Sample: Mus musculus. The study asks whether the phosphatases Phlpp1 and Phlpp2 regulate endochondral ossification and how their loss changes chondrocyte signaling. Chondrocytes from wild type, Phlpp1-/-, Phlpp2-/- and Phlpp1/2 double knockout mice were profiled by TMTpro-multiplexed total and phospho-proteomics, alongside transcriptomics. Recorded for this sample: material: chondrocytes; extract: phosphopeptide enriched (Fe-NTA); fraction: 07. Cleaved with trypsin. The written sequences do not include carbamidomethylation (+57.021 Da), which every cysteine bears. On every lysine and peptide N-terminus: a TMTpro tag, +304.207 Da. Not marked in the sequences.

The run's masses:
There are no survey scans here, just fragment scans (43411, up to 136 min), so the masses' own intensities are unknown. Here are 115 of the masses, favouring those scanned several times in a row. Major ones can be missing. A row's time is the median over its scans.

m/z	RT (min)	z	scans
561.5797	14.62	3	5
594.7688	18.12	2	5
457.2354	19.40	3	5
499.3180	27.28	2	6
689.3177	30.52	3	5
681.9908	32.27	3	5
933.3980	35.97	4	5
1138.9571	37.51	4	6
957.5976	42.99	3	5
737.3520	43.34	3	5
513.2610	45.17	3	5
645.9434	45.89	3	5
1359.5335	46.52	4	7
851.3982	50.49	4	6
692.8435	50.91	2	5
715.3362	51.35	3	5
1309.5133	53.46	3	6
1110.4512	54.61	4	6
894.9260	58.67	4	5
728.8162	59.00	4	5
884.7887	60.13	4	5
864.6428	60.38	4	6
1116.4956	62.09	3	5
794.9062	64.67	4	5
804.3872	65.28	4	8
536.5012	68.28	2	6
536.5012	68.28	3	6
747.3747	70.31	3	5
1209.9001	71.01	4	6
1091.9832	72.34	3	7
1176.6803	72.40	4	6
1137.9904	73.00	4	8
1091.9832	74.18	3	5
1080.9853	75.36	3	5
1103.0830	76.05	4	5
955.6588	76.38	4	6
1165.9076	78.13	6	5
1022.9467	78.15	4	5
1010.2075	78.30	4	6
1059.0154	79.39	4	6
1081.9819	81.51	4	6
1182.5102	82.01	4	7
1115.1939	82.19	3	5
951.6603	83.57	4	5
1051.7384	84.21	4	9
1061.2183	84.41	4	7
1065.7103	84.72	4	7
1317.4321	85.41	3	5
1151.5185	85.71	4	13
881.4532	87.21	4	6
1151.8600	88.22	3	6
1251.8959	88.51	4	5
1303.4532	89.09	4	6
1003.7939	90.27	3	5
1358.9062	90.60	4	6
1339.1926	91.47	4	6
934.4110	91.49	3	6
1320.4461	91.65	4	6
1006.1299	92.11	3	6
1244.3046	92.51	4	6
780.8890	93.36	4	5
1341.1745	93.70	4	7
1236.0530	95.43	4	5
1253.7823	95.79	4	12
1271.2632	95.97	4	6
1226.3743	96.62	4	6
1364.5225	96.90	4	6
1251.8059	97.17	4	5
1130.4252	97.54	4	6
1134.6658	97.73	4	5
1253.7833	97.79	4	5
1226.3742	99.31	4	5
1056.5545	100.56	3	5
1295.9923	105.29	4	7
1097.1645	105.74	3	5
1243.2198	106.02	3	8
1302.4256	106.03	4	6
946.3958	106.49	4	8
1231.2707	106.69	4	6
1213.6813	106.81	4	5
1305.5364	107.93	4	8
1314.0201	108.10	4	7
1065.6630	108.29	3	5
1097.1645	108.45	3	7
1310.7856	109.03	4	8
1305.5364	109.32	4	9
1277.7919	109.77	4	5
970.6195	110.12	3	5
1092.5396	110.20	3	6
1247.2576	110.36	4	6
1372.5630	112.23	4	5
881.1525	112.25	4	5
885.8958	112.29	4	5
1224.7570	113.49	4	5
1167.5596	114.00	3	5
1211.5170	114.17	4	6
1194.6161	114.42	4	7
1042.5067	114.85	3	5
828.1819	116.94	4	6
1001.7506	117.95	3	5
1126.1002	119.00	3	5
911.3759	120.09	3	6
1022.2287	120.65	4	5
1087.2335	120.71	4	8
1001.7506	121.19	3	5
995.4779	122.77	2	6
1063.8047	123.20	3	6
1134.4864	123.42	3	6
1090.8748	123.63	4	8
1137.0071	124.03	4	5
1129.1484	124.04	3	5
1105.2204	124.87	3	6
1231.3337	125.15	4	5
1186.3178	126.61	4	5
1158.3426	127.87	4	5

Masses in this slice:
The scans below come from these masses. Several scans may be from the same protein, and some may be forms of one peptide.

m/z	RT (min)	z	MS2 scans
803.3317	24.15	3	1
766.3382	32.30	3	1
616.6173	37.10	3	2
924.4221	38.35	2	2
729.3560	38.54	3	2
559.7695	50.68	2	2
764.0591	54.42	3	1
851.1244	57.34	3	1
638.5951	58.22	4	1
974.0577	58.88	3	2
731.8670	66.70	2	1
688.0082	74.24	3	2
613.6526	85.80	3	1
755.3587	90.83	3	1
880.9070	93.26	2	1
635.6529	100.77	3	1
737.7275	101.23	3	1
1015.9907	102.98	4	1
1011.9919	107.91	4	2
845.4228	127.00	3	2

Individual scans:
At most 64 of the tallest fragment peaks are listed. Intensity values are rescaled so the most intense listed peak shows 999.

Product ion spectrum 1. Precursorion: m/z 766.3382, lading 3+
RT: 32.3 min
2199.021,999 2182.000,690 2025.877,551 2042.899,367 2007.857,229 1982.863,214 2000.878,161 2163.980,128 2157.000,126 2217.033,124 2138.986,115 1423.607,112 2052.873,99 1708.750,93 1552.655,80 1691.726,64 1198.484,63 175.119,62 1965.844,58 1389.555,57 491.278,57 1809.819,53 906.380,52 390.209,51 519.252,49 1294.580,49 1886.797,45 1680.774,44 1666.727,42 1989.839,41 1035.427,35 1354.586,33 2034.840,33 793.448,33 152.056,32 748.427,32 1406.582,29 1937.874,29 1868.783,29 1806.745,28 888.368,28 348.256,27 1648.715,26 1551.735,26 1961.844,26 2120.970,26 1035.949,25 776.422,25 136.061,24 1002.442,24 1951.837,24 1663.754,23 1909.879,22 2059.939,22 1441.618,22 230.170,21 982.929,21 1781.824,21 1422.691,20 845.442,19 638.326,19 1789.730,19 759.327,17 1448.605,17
Assigned peaks:
| m/z | ion |
|---|---|
| 175.119 | y1 |
| 348.256 | a1 |
| 390.209 | y3 |
| 491.278 | b2 |
| 519.252 | y4 |
| 748.427 | a4 |
| 759.327 | y6-18 |
| 776.422 | b4 |
| 845.442 | b5-98 |
| 888.368 | y7-18 |
| 906.380 | y7 |
| 1035.427 | y8 |
| 1198.484 | y9 |
| 1354.586 | y10 |
| 1422.691 | b9-98 |
| 1423.607 | y11-98 |
| 1551.735 | b10-98 |
| 1552.655 | y12-98 |
| 1680.774 | b11-98 |
| 1708.750 | y13-98 |
| 1809.819 | b12-98 |
| 1937.874 | b13-98 |
Shortlist:
- ADRES[Phospho]RYEEEEEQSR: 0.99
Protein: FACT complex subunit SPT16 (Supt16h, Q920B9)

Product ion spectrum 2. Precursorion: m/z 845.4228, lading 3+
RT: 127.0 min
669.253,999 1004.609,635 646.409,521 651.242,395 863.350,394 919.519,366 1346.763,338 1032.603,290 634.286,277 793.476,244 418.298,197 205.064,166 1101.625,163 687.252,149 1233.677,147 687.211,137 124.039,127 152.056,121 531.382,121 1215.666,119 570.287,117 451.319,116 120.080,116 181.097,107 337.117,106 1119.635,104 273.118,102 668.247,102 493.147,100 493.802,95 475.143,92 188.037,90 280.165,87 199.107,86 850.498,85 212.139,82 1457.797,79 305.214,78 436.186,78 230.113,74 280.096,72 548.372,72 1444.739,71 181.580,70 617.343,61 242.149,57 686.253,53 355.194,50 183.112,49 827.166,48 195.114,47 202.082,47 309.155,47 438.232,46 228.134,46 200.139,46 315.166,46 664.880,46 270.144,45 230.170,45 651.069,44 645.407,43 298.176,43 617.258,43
Assigned peaks:
| m/z | ion |
|---|---|
| 120.080 | imm F |
| 273.118 | y3-64 |
| 280.096 | y2 |
| 280.165 | internal PTV-18 |
| 298.176 | internal PTV |
| 305.214 | whole tag |
| 315.166 | internal LSN |
| 337.117 | y3 |
| 418.298 | b1 |
| 436.186 | y4 |
| 531.382 | b2 |
| 570.287 | y6-64 |
| 617.258 | y6-17 |
| 634.286 | y6 |
| 646.409 | b3 |
| 793.476 | b4 |
| 850.498 | b5 |
| 919.519 | b6-98 |
| 1032.603 | b7-98 |
| 1119.635 | b8-98 |
| 1233.677 | b9-98 |
| 1346.763 | b10-98 |
| 1444.739 | b10 |
Shortlist:
- LLDFGS[Phospho]LSNLQVTQPTVGM[Oxidation]N: 0.80
- LLDFGSLS[Phospho]NLQVTQPTVGM[Oxidation]N: 0.15
Localization is not certain.
Protein: Small ribosomal subunit protein eS17 (Rps17, P63276)

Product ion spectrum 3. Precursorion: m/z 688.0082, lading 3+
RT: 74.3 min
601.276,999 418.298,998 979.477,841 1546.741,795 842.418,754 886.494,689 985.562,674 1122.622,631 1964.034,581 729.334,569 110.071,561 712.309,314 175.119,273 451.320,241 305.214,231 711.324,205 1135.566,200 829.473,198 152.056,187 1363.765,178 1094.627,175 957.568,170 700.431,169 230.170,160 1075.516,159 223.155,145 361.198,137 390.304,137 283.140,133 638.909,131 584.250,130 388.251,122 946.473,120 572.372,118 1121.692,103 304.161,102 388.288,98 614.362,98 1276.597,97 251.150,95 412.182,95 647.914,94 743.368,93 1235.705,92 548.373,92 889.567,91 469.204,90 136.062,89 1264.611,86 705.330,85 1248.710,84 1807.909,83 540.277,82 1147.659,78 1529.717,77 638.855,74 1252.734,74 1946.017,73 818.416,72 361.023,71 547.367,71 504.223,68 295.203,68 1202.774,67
Assigned peaks:
| m/z | ion |
|---|---|
| 110.071 | imm H |
| 175.119 | y1 |
| 223.155 | internal HI-28 |
| 251.150 | internal HI |
| 283.140 | internal PGQ |
| 304.161 | y2 |
| 305.214 | whole tag |
| 390.304 | a1 |
| 412.182 | internal PGQE |
| 418.298 | b1 |
| 469.204 | internal PGQEG |
| 504.223 | y4-98 |
| 572.372 | b3 |
| 601.276 | y5-98 |
| 700.431 | b4 |
| 729.334 | y6-98 |
| 829.473 | b5 |
| 842.418 | y7-98 |
| 886.494 | b6 |
| 957.568 | a7 |
| 979.477 | y8-98 |
| 985.562 | b7 |
| 1094.627 | a8 |
| 1122.622 | b8 |
| 1135.566 | y10-98 |
| 1235.705 | b9 |
| 1264.611 | y11-98 |
| 1363.765 | b10 |
| 1546.741 | y14-98 |
Shortlist:
- LPGQEGVHIQPMS[Phospho]ER: 0.99
Protein: Prickle-like protein 2 (Prickle2, Q80Y24)

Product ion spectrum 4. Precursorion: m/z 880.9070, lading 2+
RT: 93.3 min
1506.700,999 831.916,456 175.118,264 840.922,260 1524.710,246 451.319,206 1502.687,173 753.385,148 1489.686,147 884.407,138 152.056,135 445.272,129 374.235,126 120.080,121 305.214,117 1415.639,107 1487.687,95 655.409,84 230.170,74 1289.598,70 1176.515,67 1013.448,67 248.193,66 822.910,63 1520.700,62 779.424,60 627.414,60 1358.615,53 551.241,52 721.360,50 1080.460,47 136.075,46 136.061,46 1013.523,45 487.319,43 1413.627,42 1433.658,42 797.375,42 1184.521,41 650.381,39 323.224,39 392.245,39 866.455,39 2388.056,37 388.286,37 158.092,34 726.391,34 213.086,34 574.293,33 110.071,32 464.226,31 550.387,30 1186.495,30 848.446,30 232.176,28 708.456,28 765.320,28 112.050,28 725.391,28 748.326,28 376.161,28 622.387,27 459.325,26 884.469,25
Assigned peaks:
| m/z | ion |
|---|---|
| 120.080 | imm F |
| 136.075 | imm Y |
| 158.092 | y1-17 |
| 175.118 | y1 |
| 305.214 | whole tag |
| 487.319 | b2-98 |
| 551.241 | y5 |
| 650.381 | b3-98 |
| 779.424 | b4-98 |
| 797.375 | y7 |
| 831.916 | prec-98^2+ |
| 866.455 | b5-98 |
| 884.407 | y8 |
| 1013.448 | y9 |
| 1013.523 | b6-98 |
| 1176.515 | y10 |
| 1289.598 | y11 |
Shortlist:
- S[Phospho]LYESFVSSSDR: 0.99
Protein: Negative elongation factor E (Nelfe, P19426)

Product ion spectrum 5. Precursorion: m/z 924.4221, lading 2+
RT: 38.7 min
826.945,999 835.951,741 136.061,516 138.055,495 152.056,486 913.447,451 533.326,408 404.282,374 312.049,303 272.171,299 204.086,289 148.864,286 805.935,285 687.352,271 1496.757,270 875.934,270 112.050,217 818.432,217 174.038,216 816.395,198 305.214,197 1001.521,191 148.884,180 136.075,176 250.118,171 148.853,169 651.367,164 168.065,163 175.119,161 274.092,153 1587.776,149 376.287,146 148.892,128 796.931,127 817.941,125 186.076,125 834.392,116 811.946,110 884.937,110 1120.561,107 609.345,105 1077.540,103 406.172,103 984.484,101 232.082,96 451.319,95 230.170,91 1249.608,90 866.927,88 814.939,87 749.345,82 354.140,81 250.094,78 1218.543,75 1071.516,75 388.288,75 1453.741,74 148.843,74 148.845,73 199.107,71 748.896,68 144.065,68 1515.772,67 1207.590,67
Assigned peaks:
| m/z | ion |
|---|---|
| 175.119 | y1 |
| 272.171 | y2 |
| 305.214 | whole tag |
| 376.287 | a1 |
| 404.282 | b1 |
| 533.326 | b2 |
| 651.367 | y6-98 |
| 749.345 | y6 |
| 1001.521 | b7-98 |
Shortlist:
- VEPSSQS[Phospho]PGRS[Phospho]PR: 0.70
- VEPS[Phospho]SQSPGRS[Phospho]PR: 0.10
- VEPSS[Phospho]QSPGRS[Phospho]PR: 0.05
Localization is not certain.
Protein: ELKS/Rab6-interacting/CAST family member 1 (Erc1, Q99MI1)

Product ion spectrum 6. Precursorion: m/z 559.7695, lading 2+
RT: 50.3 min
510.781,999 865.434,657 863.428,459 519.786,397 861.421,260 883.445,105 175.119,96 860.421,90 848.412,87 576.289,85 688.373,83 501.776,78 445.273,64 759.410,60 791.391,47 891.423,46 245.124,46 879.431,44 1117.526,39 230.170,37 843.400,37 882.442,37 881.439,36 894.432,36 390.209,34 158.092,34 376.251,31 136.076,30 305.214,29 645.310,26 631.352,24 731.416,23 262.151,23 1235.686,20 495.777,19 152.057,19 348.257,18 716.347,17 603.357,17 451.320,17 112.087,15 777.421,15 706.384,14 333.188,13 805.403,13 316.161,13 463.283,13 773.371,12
Assigned peaks:
| m/z | ion |
|---|---|
| 112.087 | imm R-17 |
| 158.092 | y1-17 |
| 175.119 | y1 |
| 245.124 | y2-17 |
| 262.151 | y2 |
| 305.214 | whole tag |
| 316.161 | y3-17 |
| 333.188 | y3 |
| 348.257 | a1 |
| 376.251 | b1 |
| 390.209 | y4 |
| 445.273 | b2-98 |
| 510.781 | prec-98^2+ |
| 576.289 | y5 |
| 631.352 | b3-98 |
| 645.310 | y6-98 |
| 688.373 | b4-98 |
| 759.410 | b5-98 |
Shortlist:
- AS[Phospho]WGASR: 0.99
Protein: Cdc42 effector protein 1 (Cdc42ep1, Q91W92)

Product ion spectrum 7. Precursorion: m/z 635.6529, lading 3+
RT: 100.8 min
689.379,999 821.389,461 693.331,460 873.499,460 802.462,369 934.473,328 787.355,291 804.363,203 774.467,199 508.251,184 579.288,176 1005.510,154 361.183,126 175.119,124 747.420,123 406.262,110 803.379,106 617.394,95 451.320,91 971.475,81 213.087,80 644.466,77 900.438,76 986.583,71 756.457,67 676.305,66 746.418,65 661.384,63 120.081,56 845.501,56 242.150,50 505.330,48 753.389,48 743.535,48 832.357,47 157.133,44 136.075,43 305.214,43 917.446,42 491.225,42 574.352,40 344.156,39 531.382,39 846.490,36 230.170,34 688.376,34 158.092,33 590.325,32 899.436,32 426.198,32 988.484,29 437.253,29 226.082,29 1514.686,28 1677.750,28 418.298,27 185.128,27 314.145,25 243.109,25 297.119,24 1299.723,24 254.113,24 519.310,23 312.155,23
Assigned peaks:
| m/z | ion |
|---|---|
| 120.081 | imm F |
| 157.133 | internal LA-28 |
| 158.092 | y1-17 |
| 175.119 | y1 |
| 185.128 | internal LA |
| 242.150 | internal LQ |
| 243.109 | internal QN |
| 305.214 | whole tag |
| 314.145 | internal QNA |
| 344.156 | y3-17 |
| 361.183 | y3 |
| 406.262 | b1 |
| 491.225 | y4-17 |
| 505.330 | b2 |
| 508.251 | y4 |
| 574.352 | b3-98 |
| 579.288 | y5 |
| 676.305 | y6-17 |
| 689.379 | b4-98 |
| 693.331 | y6 |
| 787.355 | b4 |
| 802.462 | b5-98 |
| 803.379 | y7-18 |
| 804.363 | y7-17 |
| 821.389 | y7 |
| 873.499 | b6-98 |
| 900.438 | b5 |
| 917.446 | y8-17 |
| 934.473 | y8 |
| 971.475 | b6 |
| 986.583 | b7-98 |
| 988.484 | y9-17 |
| 1005.510 | y9 |
| 1299.723 | b10-98 |
Shortlist:
- TVS[Phospho]DLALQNAFGER: 0.99
Protein: Prickle-like protein 2 (Prickle2, Q80Y24)

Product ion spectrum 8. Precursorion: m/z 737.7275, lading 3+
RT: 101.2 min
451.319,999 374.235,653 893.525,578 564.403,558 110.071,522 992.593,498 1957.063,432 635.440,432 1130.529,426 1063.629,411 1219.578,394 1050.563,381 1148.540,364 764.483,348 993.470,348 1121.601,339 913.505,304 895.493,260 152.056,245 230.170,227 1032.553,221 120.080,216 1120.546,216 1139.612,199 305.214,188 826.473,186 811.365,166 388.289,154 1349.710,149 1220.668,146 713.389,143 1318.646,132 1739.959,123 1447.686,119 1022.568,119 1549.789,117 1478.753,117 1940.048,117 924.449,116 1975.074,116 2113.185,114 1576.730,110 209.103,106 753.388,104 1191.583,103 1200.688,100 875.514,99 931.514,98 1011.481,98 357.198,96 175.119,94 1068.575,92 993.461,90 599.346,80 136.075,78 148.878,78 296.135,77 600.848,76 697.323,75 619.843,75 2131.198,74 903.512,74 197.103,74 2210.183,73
Assigned peaks:
| m/z | ion |
|---|---|
| 110.071 | imm H |
| 209.103 | internal HA |
| 296.135 | internal SHA |
| 305.214 | whole tag |
| 374.235 | y4-17^2+ |
| 451.319 | y1 |
| 564.403 | y2 |
| 599.346 | b3-98 |
| 600.848 | y8^2+ |
| 635.440 | y3 |
| 697.323 | b3 |
| 713.389 | b4-98 |
| 764.483 | y4 |
| 811.365 | b4 |
| 826.473 | b5-98 |
| 875.514 | y5-18 |
| 893.525 | y5 |
| 913.505 | b6-98 |
| 924.449 | b5 |
| 992.593 | y6 |
| 993.470 | b6-18 |
| 1011.481 | b6 |
| 1050.563 | b7-98 |
| 1063.629 | y7 |
| 1120.546 | a7 |
| 1121.601 | b8-98 |
| 1130.529 | b7-18 |
| 1148.540 | b7 |
| 1191.583 | a8 |
| 1200.688 | y8 |
| 1219.578 | b8 |
| 1220.668 | b9-98 |
| 1318.646 | b9 |
| 1349.710 | b10-98 |
| 1447.686 | b10 |
| 1478.753 | b11-98 |
| 1549.789 | b12-98 |
| 1576.730 | b11 |
| 1739.959 | y13 |
Shortlist:
- S[Phospho]PQNLSHAVEEALK: 0.99
Protein: Symplekin (Sympk, Q80X82)

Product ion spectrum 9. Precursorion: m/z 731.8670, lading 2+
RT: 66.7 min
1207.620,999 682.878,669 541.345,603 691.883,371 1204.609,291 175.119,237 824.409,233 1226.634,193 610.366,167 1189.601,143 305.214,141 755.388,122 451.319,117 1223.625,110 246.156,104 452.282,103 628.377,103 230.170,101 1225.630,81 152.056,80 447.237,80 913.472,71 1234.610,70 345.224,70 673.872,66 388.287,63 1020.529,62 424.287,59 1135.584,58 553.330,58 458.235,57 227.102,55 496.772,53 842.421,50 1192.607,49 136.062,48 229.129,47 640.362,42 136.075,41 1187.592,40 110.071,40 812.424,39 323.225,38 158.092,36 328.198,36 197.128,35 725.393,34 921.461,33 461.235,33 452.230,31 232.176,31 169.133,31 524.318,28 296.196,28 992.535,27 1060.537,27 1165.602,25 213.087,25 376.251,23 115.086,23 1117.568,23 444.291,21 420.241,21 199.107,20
Assigned peaks:
| m/z | ion |
|---|---|
| 158.092 | y1-17 |
| 169.133 | internal PV-28 |
| 175.119 | y1 |
| 197.128 | internal PV |
| 229.129 | y2-17 |
| 246.156 | y2 |
| 296.196 | internal PVV |
| 305.214 | whole tag |
| 328.198 | y3-17 |
| 345.224 | y3 |
| 424.287 | a1 |
| 444.291 | y4 |
| 452.282 | b1 |
| 524.318 | y5-17 |
| 541.345 | y5 |
| 553.330 | b2 |
| 610.366 | y6-98 |
| 640.362 | b3 |
| 682.878 | prec-98^2+ |
| 725.393 | y7-98 |
| 755.388 | b4 |
| 812.424 | y8-98 |
| 824.409 | b5-98 |
| 913.472 | y9-98 |
| 921.461 | b6-98 |
| 1020.529 | b7-98 |
Shortlist:
- FTSDS[Phospho]PVVAR: 0.99
Protein: Smoothelin (Smtn, Q921U8)

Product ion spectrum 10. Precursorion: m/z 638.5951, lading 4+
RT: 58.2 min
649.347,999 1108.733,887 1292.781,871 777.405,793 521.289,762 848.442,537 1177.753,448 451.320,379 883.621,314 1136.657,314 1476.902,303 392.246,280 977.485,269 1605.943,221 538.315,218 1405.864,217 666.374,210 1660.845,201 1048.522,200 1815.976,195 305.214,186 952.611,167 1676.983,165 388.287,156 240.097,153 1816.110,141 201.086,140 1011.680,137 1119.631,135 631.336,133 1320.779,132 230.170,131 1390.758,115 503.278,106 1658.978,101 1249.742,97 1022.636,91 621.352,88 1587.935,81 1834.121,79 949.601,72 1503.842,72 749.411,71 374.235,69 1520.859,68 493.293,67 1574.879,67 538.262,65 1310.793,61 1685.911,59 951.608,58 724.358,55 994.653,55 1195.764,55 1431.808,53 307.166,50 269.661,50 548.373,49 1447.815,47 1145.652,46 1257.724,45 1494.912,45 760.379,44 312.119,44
Assigned peaks:
| m/z | ion |
|---|---|
| 201.086 | internal AE |
| 305.214 | whole tag |
| 392.246 | b1 |
| 451.320 | y1 |
| 493.293 | a2 |
| 503.278 | b2-18 |
| 521.289 | b2 |
| 621.352 | a3 |
| 631.336 | b3-18 |
| 649.347 | b3 |
| 749.411 | a4 |
| 760.379 | b4-17 |
| 777.405 | b4 |
| 848.442 | b5 |
| 883.621 | y2 |
| 977.485 | b6 |
| 994.653 | y3-17 |
| 1011.680 | y3 |
| 1048.522 | b7 |
| 1108.733 | y4 |
| 1177.753 | y5-98 |
| 1257.724 | y5-18 |
| 1292.781 | y6-98 |
| 1390.758 | y6 |
| 1405.864 | y7-98 |
| 1476.902 | y8-98 |
| 1503.842 | y7 |
| 1574.879 | y8 |
| 1605.943 | y9-98 |
| 1676.983 | y10-98 |
| 1685.911 | y9-18 |
Shortlist:
- SEQQAEALDS[Phospho]PQKK: 0.99
Protein: Leucine-rich repeat flightless-interacting protein 1 (Lrrfip1, Q3UZ39)

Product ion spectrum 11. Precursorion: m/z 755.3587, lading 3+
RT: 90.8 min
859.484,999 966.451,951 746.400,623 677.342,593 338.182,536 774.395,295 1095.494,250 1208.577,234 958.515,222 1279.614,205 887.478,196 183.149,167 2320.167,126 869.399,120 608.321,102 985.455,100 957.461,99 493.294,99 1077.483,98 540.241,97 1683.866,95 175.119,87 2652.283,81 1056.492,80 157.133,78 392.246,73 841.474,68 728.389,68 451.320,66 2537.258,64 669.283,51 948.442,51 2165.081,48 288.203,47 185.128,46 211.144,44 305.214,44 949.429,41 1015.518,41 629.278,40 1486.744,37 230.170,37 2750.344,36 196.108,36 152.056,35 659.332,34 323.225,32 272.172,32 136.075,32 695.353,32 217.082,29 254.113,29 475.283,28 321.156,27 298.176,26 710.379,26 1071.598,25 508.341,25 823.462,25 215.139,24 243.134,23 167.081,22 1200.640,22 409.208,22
Assigned peaks:
| m/z | ion |
|---|---|
| 136.075 | imm Y |
| 157.133 | internal IA-28 |
| 175.119 | y1 |
| 183.149 | internal PI-28 |
| 185.128 | internal IA |
| 211.144 | internal PI |
| 215.139 | internal IE-28 |
| 217.082 | internal TD |
| 243.134 | internal IE |
| 298.176 | internal PLS |
| 305.214 | whole tag |
| 321.156 | y2-17 |
| 338.182 | y2 |
| 392.246 | b1 |
| 475.283 | b2-18 |
| 493.294 | b2 |
| 540.241 | y4 |
| 608.321 | b3 |
| 629.278 | internal PLSESD |
| 669.283 | y5 |
| 677.342 | b4-98 |
| 774.395 | b5-98 |
| 869.399 | y7 |
| 887.478 | b6-98 |
| 948.442 | y8-18 |
| 949.429 | y8-17 |
| 957.461 | a6 |
| 958.515 | b7-98 |
| 966.451 | y8 |
| 985.455 | b6 |
| 1056.492 | b7 |
| 1071.598 | b8-98 |
| 1077.483 | y9-18 |
| 1095.494 | y9 |
| 1200.640 | b9-98 |
| 1208.577 | y10 |
| 1279.614 | y11 |
Shortlist:
- STDS[Phospho]PIAIEPLSESDYR: 0.99
Protein: Zinc finger protein 280B (Zfp280b, Q505F4)

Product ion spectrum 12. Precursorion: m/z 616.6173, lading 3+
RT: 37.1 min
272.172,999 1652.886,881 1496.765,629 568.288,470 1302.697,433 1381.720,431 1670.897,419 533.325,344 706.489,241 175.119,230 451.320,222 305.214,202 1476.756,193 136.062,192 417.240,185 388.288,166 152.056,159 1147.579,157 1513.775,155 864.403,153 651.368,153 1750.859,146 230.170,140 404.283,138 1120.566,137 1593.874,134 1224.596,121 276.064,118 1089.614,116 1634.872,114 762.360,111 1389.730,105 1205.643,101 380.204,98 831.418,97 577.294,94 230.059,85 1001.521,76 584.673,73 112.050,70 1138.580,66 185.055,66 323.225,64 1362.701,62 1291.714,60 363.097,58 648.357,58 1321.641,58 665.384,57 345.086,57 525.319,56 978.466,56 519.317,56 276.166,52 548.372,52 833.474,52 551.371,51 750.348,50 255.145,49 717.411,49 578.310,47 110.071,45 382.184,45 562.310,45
Assigned peaks:
| m/z | ion |
|---|---|
| 175.119 | y1 |
| 255.145 | y2-17 |
| 272.172 | y2 |
| 305.214 | whole tag |
| 404.283 | b1 |
| 533.325 | b2 |
| 651.368 | y6-98 |
| 717.411 | b4 |
| 1001.521 | b7-98 |
Shortlist:
- VEPSSQS[Phospho]PGRS[Phospho]PR: 0.80
- VEPSS[Phospho]QSPGRS[Phospho]PR: 0.15
Localization is not certain.
Protein: ELKS/Rab6-interacting/CAST family member 1 (Erc1, Q99MI1)

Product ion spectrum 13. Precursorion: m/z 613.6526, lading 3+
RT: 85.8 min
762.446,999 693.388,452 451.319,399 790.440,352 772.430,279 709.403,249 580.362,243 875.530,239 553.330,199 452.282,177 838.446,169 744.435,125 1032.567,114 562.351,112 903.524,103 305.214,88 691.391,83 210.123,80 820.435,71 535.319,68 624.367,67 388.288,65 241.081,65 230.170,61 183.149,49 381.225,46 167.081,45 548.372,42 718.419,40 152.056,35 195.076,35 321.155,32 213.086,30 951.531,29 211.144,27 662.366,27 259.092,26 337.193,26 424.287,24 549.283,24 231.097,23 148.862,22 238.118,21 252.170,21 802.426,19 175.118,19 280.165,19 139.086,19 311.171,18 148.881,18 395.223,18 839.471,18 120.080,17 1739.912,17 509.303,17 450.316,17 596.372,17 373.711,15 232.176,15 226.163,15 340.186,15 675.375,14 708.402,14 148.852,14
Assigned peaks:
| m/z | ion |
|---|---|
| 120.080 | imm F |
| 183.149 | internal PL-28 |
| 211.144 | internal PL |
| 226.163 | y1^2+ |
| 231.097 | internal EE-28 |
| 241.081 | internal EE-18 |
| 259.092 | internal EE |
| 305.214 | whole tag |
| 340.186 | internal PLE |
| 424.287 | a1 |
| 451.319 | y1 |
| 452.282 | b1 |
| 535.319 | b2-18 |
| 553.330 | b2 |
| 562.351 | y2-18 |
| 580.362 | y2 |
| 596.372 | a3 |
| 624.367 | b3 |
| 691.391 | y3-18 |
| 693.388 | b4-98 |
| 709.403 | y3 |
| 790.440 | b5-98 |
| 820.435 | y4-18 |
| 838.446 | y4 |
| 903.524 | b6-98 |
| 951.531 | y5 |
| 1032.567 | b7-98 |
Shortlist:
- FTAS[Phospho]PLEEEK: 0.99
Protein: Biliverdin reductase A (Blvra, Q9CY64)

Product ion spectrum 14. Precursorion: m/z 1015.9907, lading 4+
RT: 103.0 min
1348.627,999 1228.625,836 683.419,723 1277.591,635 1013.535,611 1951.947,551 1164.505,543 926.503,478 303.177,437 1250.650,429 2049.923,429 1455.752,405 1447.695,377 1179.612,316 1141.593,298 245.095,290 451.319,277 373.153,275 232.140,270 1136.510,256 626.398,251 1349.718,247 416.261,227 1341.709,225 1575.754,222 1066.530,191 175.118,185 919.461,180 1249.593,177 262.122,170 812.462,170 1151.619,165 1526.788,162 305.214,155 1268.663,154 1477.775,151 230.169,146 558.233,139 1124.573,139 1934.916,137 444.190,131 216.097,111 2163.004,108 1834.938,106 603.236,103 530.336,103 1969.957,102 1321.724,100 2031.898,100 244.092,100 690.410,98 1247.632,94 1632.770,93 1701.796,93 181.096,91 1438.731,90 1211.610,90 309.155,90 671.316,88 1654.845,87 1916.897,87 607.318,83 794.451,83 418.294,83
Assigned peaks:
| m/z | ion |
|---|---|
| 175.118 | y1 |
| 216.097 | internal SQ |
| 232.140 | y2 |
| 244.092 | internal QD |
| 245.095 | internal PM[Oxidation] |
| 303.177 | y3 |
| 305.214 | whole tag |
| 373.153 | internal PM[Oxidation]Q |
| 416.261 | y4 |
| 444.190 | internal PM[Oxidation]QA |
| 530.336 | b2-98 |
| 558.233 | internal PM[Oxidation]QAN |
| 626.398 | y6 |
| 671.316 | internal PM[Oxidation]QANL |
| 683.419 | y7 |
| 794.451 | y8-18 |
| 812.462 | y8 |
| 919.461 | b5-98 |
| 926.503 | y9 |
| 1013.535 | y10 |
| 1066.530 | b6-98 |
| 1124.573 | y11-17 |
| 1136.510 | a6 |
| 1141.593 | y11 |
| 1164.505 | b6 |
| 1179.612 | b7-98 |
| 1228.625 | y12 |
| 1249.593 | a7 |
| 1250.650 | b8-98 |
| 1277.591 | b7 |
| 1341.709 | y13 |
| 1348.627 | b8 |
| 1349.718 | b9-98 |
| 1438.731 | y14-17 |
| 1447.695 | b9 |
| 1455.752 | y14 |
| 1477.775 | b10-98 |
| 1526.788 | y15 |
| 1575.754 | b10 |
| 1632.770 | b11 |
| 1654.845 | y16 |
| 1701.796 | b12-18 |
| 1834.938 | y18-64 |
| 1916.897 | b14-18 |
| 1951.947 | b15-98 |
| 2031.898 | b15-18 |
| 2049.923 | b15 |
| 2163.004 | b16 |
Shortlist:
- RS[Phospho]MEEFLAVQGSSQDLPM[Oxidation]QANLSQSNEGPLLAGR: 0.99
Protein: AP2 associated kinase 1 (Aak1, A0A571BEI2)

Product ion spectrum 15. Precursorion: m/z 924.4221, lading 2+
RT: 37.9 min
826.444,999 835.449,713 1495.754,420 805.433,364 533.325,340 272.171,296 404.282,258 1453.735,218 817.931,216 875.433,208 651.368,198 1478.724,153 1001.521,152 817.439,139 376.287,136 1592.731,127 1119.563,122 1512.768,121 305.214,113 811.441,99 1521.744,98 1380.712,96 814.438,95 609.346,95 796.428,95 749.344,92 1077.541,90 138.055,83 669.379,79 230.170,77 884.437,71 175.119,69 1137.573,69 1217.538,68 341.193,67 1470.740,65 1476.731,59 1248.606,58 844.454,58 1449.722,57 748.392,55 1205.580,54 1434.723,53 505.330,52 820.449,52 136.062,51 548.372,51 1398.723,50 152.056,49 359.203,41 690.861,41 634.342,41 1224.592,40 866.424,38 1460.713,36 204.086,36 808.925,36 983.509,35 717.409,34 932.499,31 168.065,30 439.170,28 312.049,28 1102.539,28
Assigned peaks:
| m/z | ion |
|---|---|
| 175.119 | y1 |
| 272.171 | y2 |
| 305.214 | whole tag |
| 341.193 | y3-98 |
| 376.287 | a1 |
| 404.282 | b1 |
| 439.170 | y3 |
| 505.330 | a2 |
| 533.325 | b2 |
| 651.368 | y6-98 |
| 717.409 | b4 |
| 749.344 | y6 |
| 875.433 | prec-98^2+ |
| 932.499 | b6 |
| 1001.521 | b7-98 |
| 1217.538 | y11-98 |
Shortlist:
- VEPSSQS[Phospho]PGRS[Phospho]PR: 0.98
Protein: ELKS/Rab6-interacting/CAST family member 1 (Erc1, Q99MI1)

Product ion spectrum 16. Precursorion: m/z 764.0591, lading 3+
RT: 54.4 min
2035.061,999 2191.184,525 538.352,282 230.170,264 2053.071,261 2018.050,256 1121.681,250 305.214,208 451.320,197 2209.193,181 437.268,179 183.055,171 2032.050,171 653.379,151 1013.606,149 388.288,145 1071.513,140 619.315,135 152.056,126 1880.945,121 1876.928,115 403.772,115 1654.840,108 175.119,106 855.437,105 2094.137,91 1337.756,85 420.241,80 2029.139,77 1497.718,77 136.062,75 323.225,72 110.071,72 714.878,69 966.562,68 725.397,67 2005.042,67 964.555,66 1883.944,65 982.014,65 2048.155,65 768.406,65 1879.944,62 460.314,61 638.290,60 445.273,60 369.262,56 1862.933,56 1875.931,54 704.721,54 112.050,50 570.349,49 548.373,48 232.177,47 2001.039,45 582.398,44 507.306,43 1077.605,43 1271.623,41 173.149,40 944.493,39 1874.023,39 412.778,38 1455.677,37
Assigned peaks:
| m/z | ion |
|---|---|
| 305.214 | whole tag |
| 369.262 | b1^2+ |
| 403.772 | b2-98^2+ |
| 451.320 | y1 |
| 460.314 | b3-98^2+ |
| 538.352 | y2 |
| 653.379 | y3 |
| 768.406 | y4 |
| 855.437 | y5 |
| 1071.513 | y7 |
| 1121.681 | b5-98 |
| 1337.756 | b7-98 |
| 1455.677 | y11-98 |
| 1654.840 | b10-98 |
Shortlist:
- KS[Phospho]LSDSESDDSK: 0.90
Protein: Chromobox protein homolog 3 (Cbx3, P23198)

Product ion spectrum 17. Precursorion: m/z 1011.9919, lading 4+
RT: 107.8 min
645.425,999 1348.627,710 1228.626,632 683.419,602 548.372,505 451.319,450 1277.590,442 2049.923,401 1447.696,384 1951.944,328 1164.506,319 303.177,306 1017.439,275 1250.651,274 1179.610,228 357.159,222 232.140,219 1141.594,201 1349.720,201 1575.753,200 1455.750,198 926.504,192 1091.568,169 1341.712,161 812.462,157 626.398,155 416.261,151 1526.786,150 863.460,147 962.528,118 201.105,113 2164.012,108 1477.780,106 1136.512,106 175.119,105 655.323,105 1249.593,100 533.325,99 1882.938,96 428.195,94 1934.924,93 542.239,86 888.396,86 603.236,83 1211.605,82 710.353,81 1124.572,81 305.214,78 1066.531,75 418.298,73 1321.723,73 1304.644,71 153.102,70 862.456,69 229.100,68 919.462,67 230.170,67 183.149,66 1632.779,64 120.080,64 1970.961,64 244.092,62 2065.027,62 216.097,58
Relative to scan 14, this peptide measures about 16.00 Da lighter. Recurring here: scan 14's y7, y8, y9, y11, y12, y13, y14 and y15.
Assigned peaks:
| m/z | ion |
|---|---|
| 120.080 | imm F |
| 175.119 | y1 |
| 201.105 | internal PM-28 |
| 216.097 | internal SQ |
| 229.100 | internal PM |
| 232.140 | y2 |
| 244.092 | internal QD |
| 303.177 | y3 |
| 305.214 | whole tag |
| 357.159 | internal PMQ |
| 416.261 | y4 |
| 428.195 | internal PMQA |
| 542.239 | internal PMQAN |
| 626.398 | y6 |
| 655.323 | internal PMQANL |
| 683.419 | y7 |
| 812.462 | y8 |
| 888.396 | b4 |
| 919.462 | b5-98 |
| 926.504 | y9 |
| 1017.439 | b5 |
| 1066.531 | b6-98 |
| 1124.572 | y11-17 |
| 1136.512 | a6 |
| 1141.594 | y11 |
| 1164.506 | b6 |
| 1179.610 | b7-98 |
| 1211.605 | y12-17 |
| 1228.626 | y12 |
| 1249.593 | a7 |
| 1250.651 | b8-98 |
| 1277.590 | b7 |
| 1341.712 | y13 |
| 1348.627 | b8 |
| 1349.720 | b9-98 |
| 1447.696 | b9 |
| 1455.750 | y14 |
| 1477.780 | b10-98 |
| 1526.786 | y15 |
| 1575.753 | b10 |
| 1632.779 | b11 |
| 1882.938 | y18 |
| 1951.944 | b15-98 |
| 2049.923 | b15 |
| 2065.027 | b16-98 |
Shortlist:
- RS[Phospho]MEEFLAVQGSSQDLPMQANLSQSNEGPLLAGR: 0.99
Protein: AP2 associated kinase 1 (Aak1, A0A571BEI2)

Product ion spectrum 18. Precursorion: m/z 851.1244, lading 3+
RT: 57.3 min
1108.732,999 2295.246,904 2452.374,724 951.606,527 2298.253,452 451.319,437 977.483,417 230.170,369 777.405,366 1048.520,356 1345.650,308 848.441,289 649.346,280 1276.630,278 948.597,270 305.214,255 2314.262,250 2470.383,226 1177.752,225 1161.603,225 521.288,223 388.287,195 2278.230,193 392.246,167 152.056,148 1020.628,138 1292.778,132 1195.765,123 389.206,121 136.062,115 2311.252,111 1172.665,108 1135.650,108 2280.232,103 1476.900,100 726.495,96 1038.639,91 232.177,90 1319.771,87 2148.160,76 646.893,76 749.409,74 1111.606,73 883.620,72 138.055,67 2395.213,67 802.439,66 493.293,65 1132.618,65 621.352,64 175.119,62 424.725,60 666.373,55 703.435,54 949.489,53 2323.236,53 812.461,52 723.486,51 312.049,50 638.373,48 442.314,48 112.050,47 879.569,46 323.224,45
The same neutral mass as scan 10, at another charge. Shared peaks include that scan's b3, b4, b5, b6, b7, y1, y2 and y4.
Assigned peaks:
| m/z | ion |
|---|---|
| 305.214 | whole tag |
| 392.246 | b1 |
| 442.314 | y2^2+ |
| 451.319 | y1 |
| 493.293 | a2 |
| 521.288 | b2 |
| 621.352 | a3 |
| 638.373 | y5^2+ |
| 646.893 | y6-98^2+ |
| 649.346 | b3 |
| 703.435 | y7-98^2+ |
| 749.409 | a4 |
| 777.405 | b4 |
| 848.441 | b5 |
| 883.620 | y2 |
| 949.489 | a6 |
| 977.483 | b6 |
| 1048.520 | b7 |
| 1108.732 | y4 |
| 1161.603 | b8 |
| 1177.752 | y5-98 |
| 1276.630 | b9 |
| 1292.778 | y6-98 |
| 1345.650 | b10-98 |
| 1476.900 | y8-98 |
Shortlist:
- SEQQAEALDS[Phospho]PQKK: 0.99
Protein: Leucine-rich repeat flightless-interacting protein 1 (Lrrfip1, Q3UZ39)

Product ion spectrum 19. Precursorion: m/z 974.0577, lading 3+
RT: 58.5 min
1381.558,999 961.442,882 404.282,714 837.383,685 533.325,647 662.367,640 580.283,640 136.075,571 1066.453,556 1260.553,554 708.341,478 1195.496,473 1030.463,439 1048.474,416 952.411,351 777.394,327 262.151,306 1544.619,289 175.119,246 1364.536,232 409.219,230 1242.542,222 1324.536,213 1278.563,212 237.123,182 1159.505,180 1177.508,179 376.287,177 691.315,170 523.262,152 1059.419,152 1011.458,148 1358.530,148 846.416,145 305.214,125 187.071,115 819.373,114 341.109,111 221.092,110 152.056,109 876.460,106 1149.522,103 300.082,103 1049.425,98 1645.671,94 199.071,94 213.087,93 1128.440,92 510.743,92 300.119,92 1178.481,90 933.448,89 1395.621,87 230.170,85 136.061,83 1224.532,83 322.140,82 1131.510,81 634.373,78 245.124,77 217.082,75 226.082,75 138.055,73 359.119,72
Assigned peaks:
| m/z | ion |
|---|---|
| 136.075 | imm Y |
| 175.119 | y1 |
| 187.071 | internal GE |
| 199.071 | internal SE-18 |
| 217.082 | internal SE |
| 221.092 | internal YG |
| 245.124 | y2-17 |
| 262.151 | y2 |
| 305.214 | whole tag |
| 322.140 | internal TYG |
| 341.109 | internal END-18 |
| 359.119 | internal END |
| 376.287 | a1 |
| 404.282 | b1 |
| 409.219 | y3 |
| 523.262 | y4 |
| 533.325 | b2 |
| 580.283 | y5 |
| 634.373 | a3 |
| 662.367 | b3 |
| 691.315 | y6-17 |
| 708.341 | y6 |
| 777.394 | b4 |
| 819.373 | y7-18 |
| 837.383 | y7 |
| 846.416 | b5-98 |
| 952.411 | y8 |
| 961.442 | b6-98 |
| 1048.474 | b7-98 |
| 1049.425 | y9-17 |
| 1059.419 | b6 |
| 1066.453 | y9 |
| 1128.440 | b7-18 |
| 1177.508 | b8-98 |
| 1195.496 | y10 |
| 1278.563 | b9-98 |
| 1324.536 | y11 |
| 1358.530 | b9-18 |
| 1364.536 | y12-17 |
| 1381.558 | y12 |
| 1544.619 | y13 |
| 1645.671 | y14 |
Shortlist:
- VEEDS[Phospho]DSETYGEENDEQGNFSR: 0.99
Protein: Cell death regulator Aven (Aven, Q9D9K3)

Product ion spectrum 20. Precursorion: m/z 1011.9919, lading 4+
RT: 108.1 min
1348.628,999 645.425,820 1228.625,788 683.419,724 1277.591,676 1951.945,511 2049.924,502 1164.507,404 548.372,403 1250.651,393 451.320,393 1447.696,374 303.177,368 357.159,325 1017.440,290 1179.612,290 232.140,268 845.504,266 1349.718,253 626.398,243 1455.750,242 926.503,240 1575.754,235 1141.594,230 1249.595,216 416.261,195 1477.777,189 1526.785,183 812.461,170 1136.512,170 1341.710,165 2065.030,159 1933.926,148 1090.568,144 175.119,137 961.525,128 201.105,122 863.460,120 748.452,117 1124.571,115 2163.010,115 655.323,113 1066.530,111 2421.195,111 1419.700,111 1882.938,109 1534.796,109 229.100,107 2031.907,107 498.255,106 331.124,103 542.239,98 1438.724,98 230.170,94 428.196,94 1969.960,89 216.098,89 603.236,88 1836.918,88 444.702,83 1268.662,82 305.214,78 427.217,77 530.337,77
The same precursor as scan 17 and at about the same time. The peaks in common include that scan's y8, y9, y11, y12, y13, y14, y15 and y18.
Assigned peaks:
| m/z | ion |
|---|---|
| 175.119 | y1 |
| 201.105 | internal PM-28 |
| 216.098 | internal SQ |
| 229.100 | internal PM |
| 232.140 | y2 |
| 303.177 | y3 |
| 305.214 | whole tag |
| 331.124 | internal SQD |
| 357.159 | internal PMQ |
| 416.261 | y4 |
| 428.196 | internal PMQA |
| 444.702 | b4^2+ |
| 530.337 | b2-98 |
| 542.239 | internal PMQAN |
| 626.398 | y6 |
| 655.323 | internal PMQANL |
| 683.419 | y7 |
| 812.461 | y8 |
| 926.503 | y9 |
| 1017.440 | b5 |
| 1066.530 | b6-98 |
| 1124.571 | y11-17 |
| 1136.512 | a6 |
| 1141.594 | y11 |
| 1164.507 | b6 |
| 1179.612 | b7-98 |
| 1228.625 | y12 |
| 1249.595 | a7 |
| 1250.651 | b8-98 |
| 1277.591 | b7 |
| 1341.710 | y13 |
| 1348.628 | b8 |
| 1349.718 | b9-98 |
| 1419.700 | a9 |
| 1438.724 | y14-17 |
| 1447.696 | b9 |
| 1455.750 | y14 |
| 1477.777 | b10-98 |
| 1526.785 | y15 |
| 1534.796 | b11-98 |
| 1575.754 | b10 |
| 1836.918 | b14-98 |
| 1882.938 | y18 |
| 1951.945 | b15-98 |
| 2031.907 | b15-18 |
| 2049.924 | b15 |
| 2065.030 | b16-98 |
| 2163.010 | b16 |
| 2421.195 | b19-98 |
Shortlist:
- RS[Phospho]MEEFLAVQGSSQDLPMQANLSQSNEGPLLAGR: 0.99
Protein: AP2 associated kinase 1 (Aak1, A0A571BEI2)

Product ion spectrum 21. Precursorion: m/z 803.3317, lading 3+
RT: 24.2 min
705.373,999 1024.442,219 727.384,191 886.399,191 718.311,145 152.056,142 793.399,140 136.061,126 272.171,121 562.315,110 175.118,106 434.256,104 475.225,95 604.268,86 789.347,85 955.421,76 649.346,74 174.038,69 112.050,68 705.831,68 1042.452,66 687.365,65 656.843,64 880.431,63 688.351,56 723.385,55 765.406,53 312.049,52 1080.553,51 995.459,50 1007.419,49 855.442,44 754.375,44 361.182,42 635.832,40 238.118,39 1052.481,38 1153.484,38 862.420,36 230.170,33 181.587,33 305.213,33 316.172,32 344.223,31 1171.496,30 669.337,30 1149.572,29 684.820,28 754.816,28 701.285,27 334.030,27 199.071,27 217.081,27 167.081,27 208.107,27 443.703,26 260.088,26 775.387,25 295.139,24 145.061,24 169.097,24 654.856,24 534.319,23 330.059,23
Assigned peaks:
| m/z | ion |
|---|---|
| 175.118 | y1 |
| 238.118 | y4^2+ |
| 260.088 | internal SN[Deamidated]G |
| 305.213 | whole tag |
| 361.182 | y3 |
| 434.256 | b1 |
| 443.703 | y8^2+ |
| 475.225 | y4 |
| 534.319 | a2 |
| 562.315 | b2 |
| 604.268 | y5 |
| 649.346 | b3 |
| 688.351 | b4-18 |
| 701.285 | y6-17 |
| 718.311 | y6 |
| 765.406 | a5 |
| 775.387 | b5-18 |
| 789.347 | y7 |
| 793.399 | b5 |
| 862.420 | b6-18 |
| 880.431 | b6 |
| 886.399 | y8 |
| 955.421 | y9-18 |
| 995.459 | b7 |
| 1042.452 | y10-18 |
| 1052.481 | b8 |
| 1171.496 | y11-18 |
Shortlist:
- EQSGSSN[Deamidated]GS[Phospho]ESSPANENGER: 0.90
Protein: Ubiquitin carboxyl-terminal hydrolase 24 (Usp24, B1AY13)

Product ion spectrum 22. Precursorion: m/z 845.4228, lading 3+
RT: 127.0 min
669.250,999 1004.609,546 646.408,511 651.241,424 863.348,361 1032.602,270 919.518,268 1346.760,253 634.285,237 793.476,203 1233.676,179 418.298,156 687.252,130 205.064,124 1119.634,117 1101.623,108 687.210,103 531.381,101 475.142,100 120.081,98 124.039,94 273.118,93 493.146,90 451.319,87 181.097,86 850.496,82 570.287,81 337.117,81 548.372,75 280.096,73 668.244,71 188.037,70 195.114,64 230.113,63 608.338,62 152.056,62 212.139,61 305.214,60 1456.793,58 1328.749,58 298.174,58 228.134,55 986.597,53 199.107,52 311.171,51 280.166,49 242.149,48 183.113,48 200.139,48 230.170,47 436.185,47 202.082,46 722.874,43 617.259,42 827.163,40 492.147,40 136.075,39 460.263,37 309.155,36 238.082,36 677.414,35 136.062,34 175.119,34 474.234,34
Assigned peaks:
| m/z | ion |
|---|---|
| 120.081 | imm F |
| 273.118 | y3-64 |
| 280.096 | y2 |
| 280.166 | internal PTV-18 |
| 298.174 | internal PTV |
| 305.214 | whole tag |
| 337.117 | y3 |
| 418.298 | b1 |
| 436.185 | y4 |
| 531.381 | b2 |
| 570.287 | y6-64 |
| 617.259 | y6-17 |
| 634.285 | y6 |
| 646.408 | b3 |
| 793.476 | b4 |
| 850.496 | b5 |
| 919.518 | b6-98 |
| 1032.602 | b7-98 |
| 1119.634 | b8-98 |
| 1233.676 | b9-98 |
| 1346.760 | b10-98 |
Shortlist:
- LLDFGS[Phospho]LSNLQVTQPTVGM[Oxidation]N: 0.95
Protein: Small ribosomal subunit protein eS17 (Rps17, P63276)

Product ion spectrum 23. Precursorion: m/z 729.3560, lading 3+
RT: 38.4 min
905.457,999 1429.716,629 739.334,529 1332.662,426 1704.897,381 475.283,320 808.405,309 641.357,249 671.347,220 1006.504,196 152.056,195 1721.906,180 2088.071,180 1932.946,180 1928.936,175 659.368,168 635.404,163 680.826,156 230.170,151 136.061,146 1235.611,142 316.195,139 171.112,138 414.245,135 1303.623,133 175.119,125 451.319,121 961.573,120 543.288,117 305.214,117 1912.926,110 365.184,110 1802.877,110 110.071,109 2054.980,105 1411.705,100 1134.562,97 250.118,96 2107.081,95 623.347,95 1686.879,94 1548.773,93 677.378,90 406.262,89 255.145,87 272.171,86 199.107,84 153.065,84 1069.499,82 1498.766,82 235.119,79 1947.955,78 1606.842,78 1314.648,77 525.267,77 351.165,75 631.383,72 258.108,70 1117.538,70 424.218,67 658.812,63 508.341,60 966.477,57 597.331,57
Assigned peaks:
| m/z | ion |
|---|---|
| 110.071 | imm H |
| 171.112 | internal PT-28 |
| 175.119 | y1 |
| 199.107 | internal PT |
| 235.119 | internal PH |
| 255.145 | y2-17 |
| 258.108 | internal QE |
| 272.171 | y2 |
| 305.214 | whole tag |
| 406.262 | b1 |
| 414.245 | y4 |
| 424.218 | internal PPTQ |
| 475.283 | b2-98 |
| 525.267 | internal PPTQT |
| 543.288 | y5 |
| 659.368 | b4-98 |
| 671.347 | y6 |
| 739.334 | b4-18 |
| 808.405 | y7 |
| 905.457 | y8 |
| 1006.504 | y9 |
| 1117.538 | y10-17 |
| 1134.562 | y10 |
| 1235.611 | y11 |
| 1314.648 | y12-18 |
| 1332.662 | y12 |
| 1411.705 | y13-18 |
| 1429.716 | y13 |
Shortlist:
- TS[Phospho]PSPPTQTPHQEAAPR: 0.95
Protein: Anion exchange protein 2 (Slc4a2, P13808)

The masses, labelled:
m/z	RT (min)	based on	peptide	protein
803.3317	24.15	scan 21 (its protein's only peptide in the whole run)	EQSGSSN[Deamidated]GS[Phospho]ESSPANENGER	Usp24 (rests on one peptide)
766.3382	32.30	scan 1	ADRES[Phospho]RYEEEEEQSR	Supt16h
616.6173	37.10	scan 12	VEPSSQS[Phospho]PGRS[Phospho]PR (site uncertain)	Erc1
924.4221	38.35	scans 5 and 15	VEPSSQS[Phospho]PGRS[Phospho]PR	Erc1
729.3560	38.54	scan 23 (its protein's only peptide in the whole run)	TS[Phospho]PSPPTQTPHQEAAPR	Slc4a2 (rests on one peptide)
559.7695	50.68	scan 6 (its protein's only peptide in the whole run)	AS[Phospho]WGASR	Cdc42ep1 (rests on one peptide)
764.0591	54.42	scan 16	KS[Phospho]LSDSESDDSK	Cbx3
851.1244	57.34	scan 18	SEQQAEALDS[Phospho]PQKK	Lrrfip1
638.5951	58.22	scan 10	SEQQAEALDS[Phospho]PQKK	Lrrfip1
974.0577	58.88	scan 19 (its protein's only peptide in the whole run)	VEEDS[Phospho]DSETYGEENDEQGNFSR	Aven (rests on one peptide)
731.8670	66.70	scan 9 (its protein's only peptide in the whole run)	FTSDS[Phospho]PVVAR	Smtn (rests on one peptide)
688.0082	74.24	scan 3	LPGQEGVHIQPMS[Phospho]ER	Prickle2
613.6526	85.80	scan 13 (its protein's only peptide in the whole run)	FTAS[Phospho]PLEEEK	Blvra (rests on one peptide)
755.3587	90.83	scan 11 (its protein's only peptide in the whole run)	STDS[Phospho]PIAIEPLSESDYR	Zfp280b (rests on one peptide)
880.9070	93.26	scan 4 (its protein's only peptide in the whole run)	S[Phospho]LYESFVSSSDR	Nelfe (rests on one peptide)
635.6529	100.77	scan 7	TVS[Phospho]DLALQNAFGER	Prickle2
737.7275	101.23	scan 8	S[Phospho]PQNLSHAVEEALK	Sympk
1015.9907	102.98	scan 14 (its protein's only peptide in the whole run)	RS[Phospho]MEEFLAVQGSSQDLPM[Oxidation]QANLSQSNEGPLLAGR	Aak1 (rests on one peptide)
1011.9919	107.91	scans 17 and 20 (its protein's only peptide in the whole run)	RS[Phospho]MEEFLAVQGSSQDLPMQANLSQSNEGPLLAGR	Aak1 (rests on one peptide)
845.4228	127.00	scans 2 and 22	LLDFGS[Phospho]LSNLQVTQPTVGM[Oxidation]N	Rps17

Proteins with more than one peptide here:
- Scans 3 and 7: 2 peptides of Prickle-like protein 2 (Prickle2, Q80Y24). These scans cover residues 655-669 and 752-765 of its 845 residues.